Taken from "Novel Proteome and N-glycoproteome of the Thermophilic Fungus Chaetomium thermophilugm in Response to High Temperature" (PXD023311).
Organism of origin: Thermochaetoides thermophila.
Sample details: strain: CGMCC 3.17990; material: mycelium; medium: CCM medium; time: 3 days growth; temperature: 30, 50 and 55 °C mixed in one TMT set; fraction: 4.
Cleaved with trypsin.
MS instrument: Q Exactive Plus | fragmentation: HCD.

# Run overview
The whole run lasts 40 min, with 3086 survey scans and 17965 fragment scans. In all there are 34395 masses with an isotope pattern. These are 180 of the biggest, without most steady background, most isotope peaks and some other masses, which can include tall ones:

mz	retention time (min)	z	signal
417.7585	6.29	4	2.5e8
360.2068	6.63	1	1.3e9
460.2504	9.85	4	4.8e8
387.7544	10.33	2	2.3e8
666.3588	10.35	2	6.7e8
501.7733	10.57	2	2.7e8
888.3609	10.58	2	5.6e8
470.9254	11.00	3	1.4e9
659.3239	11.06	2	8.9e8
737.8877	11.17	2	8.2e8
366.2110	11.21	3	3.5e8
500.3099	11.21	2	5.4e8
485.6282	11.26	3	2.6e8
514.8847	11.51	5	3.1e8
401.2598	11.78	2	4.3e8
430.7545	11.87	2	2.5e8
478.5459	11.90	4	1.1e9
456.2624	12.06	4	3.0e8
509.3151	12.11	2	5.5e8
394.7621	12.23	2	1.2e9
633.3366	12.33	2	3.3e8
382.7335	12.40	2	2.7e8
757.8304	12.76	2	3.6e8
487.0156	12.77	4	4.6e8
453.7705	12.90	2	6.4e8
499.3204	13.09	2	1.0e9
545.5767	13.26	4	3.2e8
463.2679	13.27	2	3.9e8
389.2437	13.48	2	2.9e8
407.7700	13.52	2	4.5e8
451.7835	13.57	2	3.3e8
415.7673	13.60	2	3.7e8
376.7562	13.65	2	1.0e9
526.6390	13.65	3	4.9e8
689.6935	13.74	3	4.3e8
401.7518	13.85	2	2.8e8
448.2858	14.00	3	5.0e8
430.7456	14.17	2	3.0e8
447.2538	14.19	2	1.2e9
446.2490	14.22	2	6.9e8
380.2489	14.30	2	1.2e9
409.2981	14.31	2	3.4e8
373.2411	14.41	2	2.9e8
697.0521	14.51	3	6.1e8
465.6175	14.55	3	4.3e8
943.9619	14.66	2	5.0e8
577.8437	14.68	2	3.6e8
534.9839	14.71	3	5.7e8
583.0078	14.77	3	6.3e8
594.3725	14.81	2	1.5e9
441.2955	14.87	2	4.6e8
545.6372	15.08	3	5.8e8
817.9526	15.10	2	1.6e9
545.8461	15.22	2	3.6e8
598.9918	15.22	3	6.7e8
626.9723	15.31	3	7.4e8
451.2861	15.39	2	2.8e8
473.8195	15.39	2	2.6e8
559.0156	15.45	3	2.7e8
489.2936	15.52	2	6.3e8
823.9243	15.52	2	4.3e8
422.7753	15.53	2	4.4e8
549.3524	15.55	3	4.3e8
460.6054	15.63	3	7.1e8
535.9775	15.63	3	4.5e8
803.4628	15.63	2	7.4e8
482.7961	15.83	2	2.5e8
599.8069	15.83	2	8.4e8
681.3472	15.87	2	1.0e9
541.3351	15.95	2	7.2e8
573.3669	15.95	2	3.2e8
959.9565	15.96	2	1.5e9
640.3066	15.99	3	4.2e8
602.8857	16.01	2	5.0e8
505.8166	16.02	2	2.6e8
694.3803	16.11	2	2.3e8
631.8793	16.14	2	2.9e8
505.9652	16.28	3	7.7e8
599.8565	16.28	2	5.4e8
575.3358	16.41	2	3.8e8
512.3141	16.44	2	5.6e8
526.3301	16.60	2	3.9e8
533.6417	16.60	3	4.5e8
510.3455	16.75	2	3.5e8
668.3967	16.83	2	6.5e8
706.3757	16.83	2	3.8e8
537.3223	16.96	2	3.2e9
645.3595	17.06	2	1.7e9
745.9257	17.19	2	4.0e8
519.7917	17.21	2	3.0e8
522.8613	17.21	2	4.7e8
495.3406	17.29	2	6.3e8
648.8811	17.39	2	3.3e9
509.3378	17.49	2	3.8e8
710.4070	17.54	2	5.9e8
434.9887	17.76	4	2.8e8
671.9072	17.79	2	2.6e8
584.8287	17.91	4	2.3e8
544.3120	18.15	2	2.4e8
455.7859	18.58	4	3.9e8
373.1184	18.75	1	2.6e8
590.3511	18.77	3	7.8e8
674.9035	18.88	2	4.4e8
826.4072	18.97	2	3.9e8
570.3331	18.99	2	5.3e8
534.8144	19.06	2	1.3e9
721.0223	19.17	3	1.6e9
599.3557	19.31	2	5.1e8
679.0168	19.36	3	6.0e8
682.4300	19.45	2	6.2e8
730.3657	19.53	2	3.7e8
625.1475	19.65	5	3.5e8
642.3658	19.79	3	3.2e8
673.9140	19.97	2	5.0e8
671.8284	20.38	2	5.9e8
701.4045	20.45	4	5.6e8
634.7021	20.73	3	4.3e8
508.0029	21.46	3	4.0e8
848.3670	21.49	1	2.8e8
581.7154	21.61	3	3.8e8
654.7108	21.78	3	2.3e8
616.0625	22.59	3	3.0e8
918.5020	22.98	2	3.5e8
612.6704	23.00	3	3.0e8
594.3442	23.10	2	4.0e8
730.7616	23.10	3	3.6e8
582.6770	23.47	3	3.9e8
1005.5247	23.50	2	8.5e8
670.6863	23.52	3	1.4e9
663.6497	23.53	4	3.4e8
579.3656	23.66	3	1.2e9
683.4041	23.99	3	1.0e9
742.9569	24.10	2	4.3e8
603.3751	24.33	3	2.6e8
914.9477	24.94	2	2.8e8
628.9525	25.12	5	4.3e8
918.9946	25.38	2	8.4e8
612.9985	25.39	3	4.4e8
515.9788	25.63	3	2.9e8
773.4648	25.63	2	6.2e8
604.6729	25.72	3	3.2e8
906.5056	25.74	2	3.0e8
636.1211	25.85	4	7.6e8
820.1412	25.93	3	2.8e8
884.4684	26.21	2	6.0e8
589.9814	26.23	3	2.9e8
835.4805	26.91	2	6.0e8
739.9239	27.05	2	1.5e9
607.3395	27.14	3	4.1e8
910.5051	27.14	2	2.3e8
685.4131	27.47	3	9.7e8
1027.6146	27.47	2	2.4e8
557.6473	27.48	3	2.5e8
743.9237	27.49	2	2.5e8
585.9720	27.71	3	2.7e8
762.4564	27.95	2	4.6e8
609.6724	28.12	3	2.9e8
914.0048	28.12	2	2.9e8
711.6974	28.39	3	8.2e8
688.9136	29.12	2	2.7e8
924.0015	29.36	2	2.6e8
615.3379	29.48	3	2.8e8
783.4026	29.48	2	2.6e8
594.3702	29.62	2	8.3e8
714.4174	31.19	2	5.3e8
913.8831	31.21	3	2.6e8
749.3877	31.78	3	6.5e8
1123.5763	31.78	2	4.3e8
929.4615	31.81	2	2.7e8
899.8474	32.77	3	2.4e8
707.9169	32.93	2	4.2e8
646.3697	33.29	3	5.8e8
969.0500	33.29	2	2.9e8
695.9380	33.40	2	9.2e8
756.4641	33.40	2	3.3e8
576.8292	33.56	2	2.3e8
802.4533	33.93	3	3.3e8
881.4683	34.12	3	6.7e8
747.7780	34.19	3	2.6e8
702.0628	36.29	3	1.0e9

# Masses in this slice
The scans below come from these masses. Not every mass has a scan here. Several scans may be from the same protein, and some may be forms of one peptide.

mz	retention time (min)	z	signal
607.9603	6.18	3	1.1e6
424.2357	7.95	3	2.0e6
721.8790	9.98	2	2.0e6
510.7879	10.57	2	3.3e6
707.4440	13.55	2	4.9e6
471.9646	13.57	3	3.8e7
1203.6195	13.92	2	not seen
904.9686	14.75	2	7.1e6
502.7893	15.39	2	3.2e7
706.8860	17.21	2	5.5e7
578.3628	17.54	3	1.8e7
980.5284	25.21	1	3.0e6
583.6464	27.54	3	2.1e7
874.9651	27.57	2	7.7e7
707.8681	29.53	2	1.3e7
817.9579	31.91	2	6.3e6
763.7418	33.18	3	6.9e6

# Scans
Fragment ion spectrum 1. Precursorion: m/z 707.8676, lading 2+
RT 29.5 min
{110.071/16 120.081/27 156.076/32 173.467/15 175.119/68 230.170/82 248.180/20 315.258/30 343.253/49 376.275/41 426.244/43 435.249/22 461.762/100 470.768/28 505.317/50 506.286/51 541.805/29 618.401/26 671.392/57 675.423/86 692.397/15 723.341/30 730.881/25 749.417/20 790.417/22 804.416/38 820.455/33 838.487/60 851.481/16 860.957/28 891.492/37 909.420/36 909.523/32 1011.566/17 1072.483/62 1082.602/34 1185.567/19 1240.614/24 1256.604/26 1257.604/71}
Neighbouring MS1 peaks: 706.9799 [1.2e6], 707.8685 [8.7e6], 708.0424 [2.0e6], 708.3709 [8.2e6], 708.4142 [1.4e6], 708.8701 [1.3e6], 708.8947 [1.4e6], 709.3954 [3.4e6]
Peak labels: cleaved tag (230.170); y1 (175.119); y9 (1072.483); b1 (343.253); b6 (891.492); y8 (909.420); b5 (820.455); y7 (723.341); a1 (315.258); Imm-F (120.081); b9 (1240.614); b4 (749.417); b3 (692.397)
Best hit: [TMT6plex]-LYWGAAFSDR
Conf.: 99%
Protein: Putative voltage-gated protein (CTHT_0063760, G0SEH4, Chaetomium thermophilum)

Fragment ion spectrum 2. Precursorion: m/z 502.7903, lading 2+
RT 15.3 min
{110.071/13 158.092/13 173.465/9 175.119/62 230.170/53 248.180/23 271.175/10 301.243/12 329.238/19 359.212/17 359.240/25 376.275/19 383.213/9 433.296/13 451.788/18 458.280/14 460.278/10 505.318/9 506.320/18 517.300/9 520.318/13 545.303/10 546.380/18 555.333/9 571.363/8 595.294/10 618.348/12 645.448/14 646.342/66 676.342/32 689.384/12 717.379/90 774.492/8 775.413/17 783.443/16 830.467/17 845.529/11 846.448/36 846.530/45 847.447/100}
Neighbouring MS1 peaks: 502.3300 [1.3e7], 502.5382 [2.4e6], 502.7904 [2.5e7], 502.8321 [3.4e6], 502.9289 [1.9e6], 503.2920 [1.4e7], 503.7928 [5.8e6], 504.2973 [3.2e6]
Peak labels: b5 (717.379); b4 (646.342); y1 (175.119); cleaved tag (230.170); y6 (676.342); y3 (359.240); b1 (329.238); b6 (830.467); y1-NH3 (158.092); a4 (618.348); a5 (689.384); a1 (301.243); y2-NH3 (271.175); y5 (545.303); b2 (460.278); b3 (517.300)
Best hit: [TMT6plex]-VMGEAIR
Conf.: 99%
Protein: Putative voltage-gated protein (CTHT_0063760, G0SEH4, Chaetomium thermophilum)

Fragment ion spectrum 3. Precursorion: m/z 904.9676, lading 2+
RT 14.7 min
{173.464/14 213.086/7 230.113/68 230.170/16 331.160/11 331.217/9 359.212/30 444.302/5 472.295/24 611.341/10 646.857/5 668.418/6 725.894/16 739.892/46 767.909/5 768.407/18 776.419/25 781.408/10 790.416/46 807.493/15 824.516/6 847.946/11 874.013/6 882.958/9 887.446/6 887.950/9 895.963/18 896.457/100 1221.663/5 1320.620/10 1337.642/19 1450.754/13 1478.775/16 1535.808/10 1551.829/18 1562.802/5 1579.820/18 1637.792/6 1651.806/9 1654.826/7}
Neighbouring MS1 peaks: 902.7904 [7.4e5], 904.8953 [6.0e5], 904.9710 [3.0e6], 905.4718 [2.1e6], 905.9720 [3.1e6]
Peak labels: parent-NH3 2+ (896.457); y2 (230.113); b12 2+ (739.892); b13 2+ (790.416); b1 (359.212); b2 (472.295); y13 (1337.642); b13 (1579.820); a13 (1551.829); parent-H2O 2+ (895.963); b12 (1478.775); cleaved tag (230.170); b5-NH3 (807.493); y3 (331.160); b9 2+ (611.341); b13-H2O 2+ (781.408); y13-NH3 (1320.620); a1 (331.217); y2-NH3 (213.086); b5 (824.516); b4 (668.418); a2 (444.302); b10 2+ (646.857); b13-NH3 (1562.802)
Best hit: [TMT6plex]-ELPVRPNGEAGETPN
Conf.: 99%
Protein: Tyrosine--tRNA ligase (CTHT_0045260, G0S9B8, Chaetomium thermophilum)

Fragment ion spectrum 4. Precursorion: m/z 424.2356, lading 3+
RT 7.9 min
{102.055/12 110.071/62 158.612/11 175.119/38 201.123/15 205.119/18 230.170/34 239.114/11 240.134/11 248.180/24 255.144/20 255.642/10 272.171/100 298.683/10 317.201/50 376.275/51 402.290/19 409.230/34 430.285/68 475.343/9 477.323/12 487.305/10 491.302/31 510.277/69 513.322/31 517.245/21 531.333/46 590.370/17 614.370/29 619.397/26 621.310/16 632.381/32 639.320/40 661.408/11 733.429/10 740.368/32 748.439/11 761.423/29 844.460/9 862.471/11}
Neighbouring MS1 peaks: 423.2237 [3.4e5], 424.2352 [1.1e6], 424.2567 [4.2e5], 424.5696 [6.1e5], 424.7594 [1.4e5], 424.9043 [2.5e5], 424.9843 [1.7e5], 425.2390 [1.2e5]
Peak labels: y2 (272.171); y4 (510.277); b2 (430.285); Imm-H (110.071); b1 (317.201); b3 (531.333); y5 (639.320); y1 (175.119); y3 (409.230); cleaved tag (230.170); b4 (632.381); y6 (740.368); b3-H2O (513.322); b4-H2O (614.370); b5 (761.423); y2-NH3 (255.144); a2 (402.290); y3 2+ (205.119); y5-H2O (621.310); Imm-E (102.055); int TH (239.114); b6 (862.471); y4 2+ (255.642); a5 (733.429); b6-H2O (844.460)
Best hit: [TMT6plex]-SLTTETHPR
Conf.: 99%
Protein: Glucanase (CTHT_0031000, G0S477, Chaetomium thermophilum)

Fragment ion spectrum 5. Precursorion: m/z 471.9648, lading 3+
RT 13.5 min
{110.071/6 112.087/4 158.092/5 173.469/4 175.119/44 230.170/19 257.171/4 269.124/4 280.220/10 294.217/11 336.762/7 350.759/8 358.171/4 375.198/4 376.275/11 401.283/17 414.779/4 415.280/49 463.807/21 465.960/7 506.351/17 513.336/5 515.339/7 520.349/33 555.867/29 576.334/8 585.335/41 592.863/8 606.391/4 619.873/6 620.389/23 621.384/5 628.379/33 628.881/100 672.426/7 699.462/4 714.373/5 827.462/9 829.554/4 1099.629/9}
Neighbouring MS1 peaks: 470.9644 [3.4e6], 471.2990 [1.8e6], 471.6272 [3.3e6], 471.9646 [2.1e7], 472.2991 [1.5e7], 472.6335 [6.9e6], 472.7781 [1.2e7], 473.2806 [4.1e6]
Peak labels: b3 2+ (415.280); y1 (175.119); y5 (585.335); b5 2+ (520.349); b6 2+ (555.867); b7 2+ (620.389); b4 2+ (463.807); cleaved tag (230.170); b1 2+ (294.217); y7 (827.462); b2 2+ (350.759); parent-H2O 3+ (465.960); y1-NH3 (158.092); y6 (714.373); y3 (375.198); Imm-R-NH3 (112.087); y3-NH3 (358.171); b3 (829.554)
Best hit: [TMT6plex]-K[TMT6plex]LEPIAER
Conf.: 99%
Protein: Putative voltage-gated protein (CTHT_0063760, G0SEH4, Chaetomium thermophilum)

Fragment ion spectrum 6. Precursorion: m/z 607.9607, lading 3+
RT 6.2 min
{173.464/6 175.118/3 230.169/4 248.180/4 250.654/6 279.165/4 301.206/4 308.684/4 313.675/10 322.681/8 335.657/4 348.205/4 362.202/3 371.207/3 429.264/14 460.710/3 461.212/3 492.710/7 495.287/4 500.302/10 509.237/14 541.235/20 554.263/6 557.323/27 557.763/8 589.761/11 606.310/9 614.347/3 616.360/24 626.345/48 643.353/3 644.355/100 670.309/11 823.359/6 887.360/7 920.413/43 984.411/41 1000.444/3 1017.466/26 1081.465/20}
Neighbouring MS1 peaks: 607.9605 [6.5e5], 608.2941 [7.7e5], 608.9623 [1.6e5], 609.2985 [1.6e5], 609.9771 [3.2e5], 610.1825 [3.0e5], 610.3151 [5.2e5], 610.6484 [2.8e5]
Peak labels: b5 (644.355); b5-H2O (626.345); y8-CH4SO (920.413); y8 (984.411); b4 (557.323); y9-CH4SO (1017.466); a5 (616.360); y9 2+ (541.235); y9 (1081.465); y9-CH4SO 2+ (509.237); b2 (429.264); y10 2+ (589.761); y5 (670.309); b3 (500.302); y5-CH4SO (606.310); y10-CH4SO 2+ (557.763); y8 2+ (492.710); y7 (887.360); y7-CH4SO (823.359); b1 (301.206); y5 2+ (335.657); cleaved tag (230.169); y1 (175.118); y8-CH4SO 2+ isotope (461.212); y8-CH4SO 2+ (460.710)
Best hit: [TMT6plex]-AQAGSPPPGC[Carbamidomethyl]PM[Oxidation]HNR
Conf.: 99%
Protein: Holocytochrome c-type synthase (CTHT_0046440, G0S9M6, Chaetomium thermophilum)

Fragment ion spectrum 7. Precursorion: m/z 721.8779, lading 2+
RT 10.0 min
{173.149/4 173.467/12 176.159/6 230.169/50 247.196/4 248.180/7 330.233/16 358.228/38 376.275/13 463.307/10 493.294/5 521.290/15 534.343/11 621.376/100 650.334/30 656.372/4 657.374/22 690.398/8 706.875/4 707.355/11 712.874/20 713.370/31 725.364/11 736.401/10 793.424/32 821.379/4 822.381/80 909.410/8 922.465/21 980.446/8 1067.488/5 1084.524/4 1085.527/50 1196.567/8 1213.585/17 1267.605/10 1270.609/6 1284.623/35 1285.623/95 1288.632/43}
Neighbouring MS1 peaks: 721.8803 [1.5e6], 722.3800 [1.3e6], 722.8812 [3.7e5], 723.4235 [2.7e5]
Peak labels: y4 (621.376); b5 (822.381); cleaved tag (230.169); y8 (1085.527); b1 (358.228); y6 (793.424); parent-NH3 2+ (713.370); b3 (650.334); y7 (922.465); parent-H2O 2+ (712.874); a1 (330.233); b2 (521.290); y1 (376.275); y3 (534.343); b4 (707.355); y2 (463.307); y5 (736.401); b7 (980.446); b6 (909.410); a2 (493.294); b8 (1067.488)
Best hit: [TMT6plex]-QYEGN[Deamidated]SASK[TMT6plex]
Conf.: 99%
Protein: Endoplasmic reticulum transmembrane protein (CTHT_0058330, G0SCT2, Chaetomium thermophilum)

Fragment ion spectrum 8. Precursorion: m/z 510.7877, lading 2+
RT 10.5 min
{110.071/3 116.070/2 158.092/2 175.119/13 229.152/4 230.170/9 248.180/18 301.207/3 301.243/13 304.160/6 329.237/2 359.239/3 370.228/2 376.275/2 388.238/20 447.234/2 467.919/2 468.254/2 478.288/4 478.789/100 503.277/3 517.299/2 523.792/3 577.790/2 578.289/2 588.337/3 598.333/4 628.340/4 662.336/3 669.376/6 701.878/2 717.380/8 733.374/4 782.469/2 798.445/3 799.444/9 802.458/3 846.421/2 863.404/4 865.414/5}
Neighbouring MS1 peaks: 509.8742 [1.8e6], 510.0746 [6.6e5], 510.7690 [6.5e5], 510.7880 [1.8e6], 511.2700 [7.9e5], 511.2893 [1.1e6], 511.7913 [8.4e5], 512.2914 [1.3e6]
Against scan 2, the neutral mass is about 15.99 Da heavier. Recurring here: that scan's b1, y1 and y3. Moved by the same mass: that scan's b4 to 662.336, b5 to 733.374.
Peak labels: parent-CH4SO 2+ (478.789); y1 (175.119); a1 (301.243); cleaved tag (230.170); b5-CH4SO (669.376); y6-CH4SO (628.340); b5 (733.374); y3 (359.239); b4 (662.336); b1 (329.237); y1-NH3 (158.092)
Best hit: [TMT6plex]-VM[Oxidation]GEAIR
Conf.: 90%
Protein: Putative voltage-gated protein (CTHT_0063760, G0SEH4, Chaetomium thermophilum)

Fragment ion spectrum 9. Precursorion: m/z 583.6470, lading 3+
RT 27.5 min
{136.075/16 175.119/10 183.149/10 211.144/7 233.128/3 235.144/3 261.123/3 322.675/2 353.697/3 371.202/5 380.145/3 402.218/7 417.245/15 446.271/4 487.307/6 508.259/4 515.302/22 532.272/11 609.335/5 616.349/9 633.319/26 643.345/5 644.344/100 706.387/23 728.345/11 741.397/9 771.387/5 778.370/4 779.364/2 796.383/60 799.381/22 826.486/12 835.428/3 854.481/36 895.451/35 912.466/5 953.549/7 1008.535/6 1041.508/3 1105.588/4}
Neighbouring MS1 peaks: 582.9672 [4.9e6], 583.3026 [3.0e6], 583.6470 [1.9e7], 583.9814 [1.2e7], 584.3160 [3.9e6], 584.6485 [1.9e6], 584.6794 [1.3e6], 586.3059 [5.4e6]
Peak labels: b4 (644.344); y6 (796.383); b6 (854.481); y7 (895.451); y5 (633.319); b3 (515.302); Imm-Y (136.075); y3 (417.245); a6 (826.486); y4 (532.272); y1 (175.119); int PL-CO (183.149); a4 (616.349); b5 (741.397); b7 (953.549); b2 (402.218); int PL (211.144); y8 (1008.535); a3 (487.307); y6-H2O (778.370); y9 (1105.588); int YTD (380.145); y6-NH3 (779.364)
Best hit: [TMT6plex]-DGLEPLVYTDIER
Conf.: 99%
Protein: Tyrosine--tRNA ligase (CTHT_0045260, G0S9B8, Chaetomium thermophilum)
Likely interfering peptide: [TMT6plex]-YDYGALEPYISAR [z=3] - y4 (446.271); b2 (508.259); y5 (609.335); y6 (706.387); b4 (728.345); b5 (799.381); y7 (835.428); b6 (912.466); b7 (1041.508)

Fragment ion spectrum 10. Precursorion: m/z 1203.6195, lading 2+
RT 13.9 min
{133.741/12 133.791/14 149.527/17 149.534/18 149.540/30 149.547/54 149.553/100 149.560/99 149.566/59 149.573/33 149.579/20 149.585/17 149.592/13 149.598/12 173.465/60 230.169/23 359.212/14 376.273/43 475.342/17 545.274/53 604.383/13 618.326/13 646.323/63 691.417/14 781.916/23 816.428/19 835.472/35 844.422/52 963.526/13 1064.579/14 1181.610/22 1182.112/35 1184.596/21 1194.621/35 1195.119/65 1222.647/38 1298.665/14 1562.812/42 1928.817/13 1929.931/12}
Peak labels: parent-NH3 2+ (1195.119); b4 (646.323); b3 (545.274); b6 (844.422); y1 (376.273); y14 (1562.812); y10 (1222.647); parent-H2O 2+ (1194.621); y6 (835.472); cleaved tag (230.169); y14 2+ (781.916); b10 (1184.596); a6 (816.428); y2 (475.342); b1 (359.212); y8 (1064.579); y4 (691.417); y7 (963.526); y3 (604.383); a4 (618.326)
Best hit: [TMT6plex]-EGETPTPGSVGTTQGSSEVK[TMT6plex]
Conf.: 99%
Protein: non-specific serine/threonine protein kinase (CTHT_0073340, G0SHT9, Chaetomium thermophilum)

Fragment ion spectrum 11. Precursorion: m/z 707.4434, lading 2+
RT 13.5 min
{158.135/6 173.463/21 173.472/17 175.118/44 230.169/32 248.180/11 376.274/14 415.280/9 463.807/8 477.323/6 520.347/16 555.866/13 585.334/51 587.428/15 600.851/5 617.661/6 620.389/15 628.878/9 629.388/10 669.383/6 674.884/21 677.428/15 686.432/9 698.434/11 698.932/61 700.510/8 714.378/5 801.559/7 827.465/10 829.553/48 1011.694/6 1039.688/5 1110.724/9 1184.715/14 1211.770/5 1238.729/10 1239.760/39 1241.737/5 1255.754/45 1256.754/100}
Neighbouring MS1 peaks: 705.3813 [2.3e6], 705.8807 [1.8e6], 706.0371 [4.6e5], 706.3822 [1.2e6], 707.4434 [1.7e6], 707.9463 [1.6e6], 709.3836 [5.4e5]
The same neutral mass as scan 5, in a different charge state and at about the same time. The peaks in common include that scan's b4 2+, b5 2+, b6 2+, b7 2+, y1, y5, y6 and y7.
Peak labels: parent-NH3 2+ (698.932); y5 (585.334); b3 (829.553); y1 (175.118); b7 (1239.760); cleaved tag (230.169); b5 2+ (520.347); b7 2+ (620.389); b1 (587.428); b6 2+ (555.866); parent-H2O 2+ (698.434); y7 (827.465); b6 (1110.724); b2 (700.510); b4 2+ (463.807); a3 (801.559); a5 (1011.694); b5 (1039.688); y6 (714.378); a7 (1211.770)
Best hit: [TMT6plex]-K[TMT6plex]LEPIAER
Conf.: 99%
Protein: Putative voltage-gated protein (CTHT_0063760, G0SEH4, Chaetomium thermophilum)

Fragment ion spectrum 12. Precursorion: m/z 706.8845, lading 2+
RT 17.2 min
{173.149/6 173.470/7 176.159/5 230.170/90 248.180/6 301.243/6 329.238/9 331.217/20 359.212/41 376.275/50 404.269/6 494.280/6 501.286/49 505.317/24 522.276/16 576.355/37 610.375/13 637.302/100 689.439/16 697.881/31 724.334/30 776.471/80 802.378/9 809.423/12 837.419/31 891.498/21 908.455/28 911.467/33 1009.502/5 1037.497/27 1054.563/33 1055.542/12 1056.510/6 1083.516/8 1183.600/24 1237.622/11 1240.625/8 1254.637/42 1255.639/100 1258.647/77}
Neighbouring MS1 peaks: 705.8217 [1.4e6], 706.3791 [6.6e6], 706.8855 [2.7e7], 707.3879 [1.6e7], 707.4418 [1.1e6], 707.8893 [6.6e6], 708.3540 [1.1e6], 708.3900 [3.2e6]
Peak labels: b3 (637.302); cleaved tag (230.170); y5 (776.471); y1 (376.275); b1 (359.212); y3 (576.355); y7 (1054.563); parent-H2O 2+ (697.881); b5 (837.419); b4 (724.334); b6 (908.455); b7 (1037.497); y2 (505.317); y6 (891.498); a1 (331.217); b2 (522.276); y4 (689.439); a5 (809.423); a2 (494.280); a7 (1009.502)
Best hit: [TMT6plex]-EYDSLAEK[TMT6plex]
Conf.: 99%
Protein: Endoplasmic reticulum transmembrane protein (CTHT_0058330, G0SCT2, Chaetomium thermophilum)

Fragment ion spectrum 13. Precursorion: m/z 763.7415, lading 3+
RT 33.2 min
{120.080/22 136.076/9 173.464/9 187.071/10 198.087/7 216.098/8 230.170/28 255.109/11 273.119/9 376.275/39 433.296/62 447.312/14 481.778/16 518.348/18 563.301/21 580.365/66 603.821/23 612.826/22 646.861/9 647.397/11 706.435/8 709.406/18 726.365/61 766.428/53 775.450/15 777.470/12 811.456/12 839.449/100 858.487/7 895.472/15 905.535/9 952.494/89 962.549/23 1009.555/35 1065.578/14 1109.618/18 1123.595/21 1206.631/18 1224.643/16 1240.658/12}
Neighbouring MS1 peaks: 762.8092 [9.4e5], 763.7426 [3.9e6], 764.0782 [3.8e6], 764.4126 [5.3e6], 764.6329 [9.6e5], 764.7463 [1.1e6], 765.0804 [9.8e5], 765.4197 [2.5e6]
Peak labels: b5 (839.449); y7 (952.494); y3 (580.365); y2 (433.296); b4 (726.365); y5 (766.428); y1 (376.275); b7 (1009.555); cleaved tag (230.170); Imm-F (120.080); b8 (1123.595); b3 (563.301); b9-H2O (1206.631); y4 (709.406); b9 (1224.643); y6 (895.472); y8 (1065.578); a5 (811.456); int GNT-H2O (255.109); int GE (187.071); int GNT (273.119); Imm-Y (136.076); int NT (216.098); int NT-H2O (198.087)
Best hit: [TMT6plex]-FGEYILGNTIGEGEFGK[TMT6plex]
Conf.: 99%
Protein: non-specific serine/threonine protein kinase (CTHT_0073340, G0SHT9, Chaetomium thermophilum)

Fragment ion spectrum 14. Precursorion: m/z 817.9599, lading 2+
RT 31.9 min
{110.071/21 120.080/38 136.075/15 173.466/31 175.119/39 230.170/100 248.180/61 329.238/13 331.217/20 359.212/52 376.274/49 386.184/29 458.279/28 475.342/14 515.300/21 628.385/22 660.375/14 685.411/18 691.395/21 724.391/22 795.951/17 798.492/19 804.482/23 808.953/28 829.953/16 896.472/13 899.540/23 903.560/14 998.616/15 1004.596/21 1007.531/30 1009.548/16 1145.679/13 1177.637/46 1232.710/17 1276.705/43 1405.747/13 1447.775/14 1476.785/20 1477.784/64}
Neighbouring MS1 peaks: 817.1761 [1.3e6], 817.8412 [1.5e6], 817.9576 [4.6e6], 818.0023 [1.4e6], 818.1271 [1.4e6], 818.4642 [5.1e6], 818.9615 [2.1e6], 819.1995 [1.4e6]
Peak labels: cleaved tag (230.170); b1 (359.212); y11 (1177.637); y12 (1276.705); y1 (175.119); Imm-F (120.080); y9 (1007.531); y3-NH3 (386.184); b2 (458.279); parent-H2O 2+ (808.953); b7 (899.540); b4 (628.385); b3 (515.300); a1 (331.217); b6 (798.492); b5 (685.411); b10 (1232.710); b8 (998.616); b9 (1145.679)
Best hit: [TMT6plex]-EVGLGLTVFSPMR
Conf.: 99%
Protein: Putative voltage-gated protein (CTHT_0063760, G0SEH4, Chaetomium thermophilum)

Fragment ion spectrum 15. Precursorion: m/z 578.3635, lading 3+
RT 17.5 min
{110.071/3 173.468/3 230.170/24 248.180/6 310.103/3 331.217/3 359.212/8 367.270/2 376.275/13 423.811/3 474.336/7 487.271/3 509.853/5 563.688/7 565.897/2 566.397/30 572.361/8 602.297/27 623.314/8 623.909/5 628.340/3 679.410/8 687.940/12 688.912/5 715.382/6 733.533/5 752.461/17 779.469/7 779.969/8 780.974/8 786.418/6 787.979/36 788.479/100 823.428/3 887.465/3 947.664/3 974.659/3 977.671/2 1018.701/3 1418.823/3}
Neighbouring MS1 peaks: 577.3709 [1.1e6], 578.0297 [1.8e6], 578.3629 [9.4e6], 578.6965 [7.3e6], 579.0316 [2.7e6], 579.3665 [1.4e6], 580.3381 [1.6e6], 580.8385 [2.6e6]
Peak labels: y6 2+ (566.397); b3 (602.297); cleaved tag (230.170); y1 (376.275); y8 2+ (687.940); b8 2+ (679.410); parent-H2O 3+ (572.361); b1 (359.212); y4 2+ (474.336); b5 (786.418); b4 (715.382); y7 2+ (623.909); y5 2+ (509.853); y2 (733.533); y4 (947.664); b2 (487.271); y3 2+ (423.811); b6 (887.465); y5 (1018.701); a1 (331.217); y2 2+ (367.270)
Best hit: [TMT6plex]-EQDLATLK[TMT6plex]K[TMT6plex]
Conf.: 99%
Protein: Endoplasmic reticulum transmembrane protein (CTHT_0058330, G0SCT2, Chaetomium thermophilum)

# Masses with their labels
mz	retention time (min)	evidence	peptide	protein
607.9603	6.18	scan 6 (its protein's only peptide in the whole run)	[TMT6plex]-AQAGSPPPGC[Carbamidomethyl]PM[Oxidation]HNR	Holocytochrome c-type synthase (G0S9M6) (rests on one peptide)
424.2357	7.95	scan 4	[TMT6plex]-SLTTETHPR	Glucanase (G0S477)
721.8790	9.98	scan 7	[TMT6plex]-QYEGN[Deamidated]SASK[TMT6plex]	Endoplasmic reticulum transmembrane protein (G0SCT2)
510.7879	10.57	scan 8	[TMT6plex]-VM[Oxidation]GEAIR	Putative voltage-gated protein (G0SEH4)
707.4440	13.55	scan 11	[TMT6plex]-K[TMT6plex]LEPIAER	Putative voltage-gated protein (G0SEH4)
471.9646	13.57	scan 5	[TMT6plex]-K[TMT6plex]LEPIAER	Putative voltage-gated protein (G0SEH4)
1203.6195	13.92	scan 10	[TMT6plex]-EGETPTPGSVGTTQGSSEVK[TMT6plex]	non-specific serine/threonine protein kinase (G0SHT9)
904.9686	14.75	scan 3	[TMT6plex]-ELPVRPNGEAGETPN	Tyrosine--tRNA ligase (G0S9B8)
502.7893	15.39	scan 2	[TMT6plex]-VMGEAIR	Putative voltage-gated protein (G0SEH4)
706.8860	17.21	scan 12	[TMT6plex]-EYDSLAEK[TMT6plex]	Endoplasmic reticulum transmembrane protein (G0SCT2)
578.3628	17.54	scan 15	[TMT6plex]-EQDLATLK[TMT6plex]K[TMT6plex]	Endoplasmic reticulum transmembrane protein (G0SCT2)
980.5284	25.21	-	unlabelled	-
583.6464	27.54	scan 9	[TMT6plex]-DGLEPLVYTDIER	Tyrosine--tRNA ligase (G0S9B8)
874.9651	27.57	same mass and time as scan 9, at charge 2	[TMT6plex]-DGLEPLVYTDIER	Tyrosine--tRNA ligase (G0S9B8)
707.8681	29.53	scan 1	[TMT6plex]-LYWGAAFSDR	Putative voltage-gated protein (G0SEH4)
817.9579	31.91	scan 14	[TMT6plex]-EVGLGLTVFSPMR	Putative voltage-gated protein (G0SEH4)
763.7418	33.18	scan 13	[TMT6plex]-FGEYILGNTIGEGEFGK[TMT6plex]	non-specific serine/threonine protein kinase (G0SHT9)

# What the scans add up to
- Scans 1, 2, 5, 8, 11 and 14: 4 peptides of Putative voltage-gated protein (CTHT_0063760, G0SEH4, Chaetomium thermophilum). These scans cover residues 71-77, 92-101, 212-224 and 271-278 of its 347 residues.
- Scans 3 and 9: 2 peptides of Tyrosine--tRNA ligase (CTHT_0045260, G0S9B8, Chaetomium thermophilum). These scans cover residues 287-299 and 385-399 of its 399 residues.
- Scans 7, 12 and 15: 3 peptides of Endoplasmic reticulum transmembrane protein (CTHT_0058330, G0SCT2, Chaetomium thermophilum). These scans cover residues 141-149, 179-187 and 195-202 of its 216 residues.
- Scans 10 and 13: 2 peptides of non-specific serine/threonine protein kinase (CTHT_0073340, G0SHT9, Chaetomium thermophilum). These scans cover residues 191-207 and 745-764 of its 1063 residues.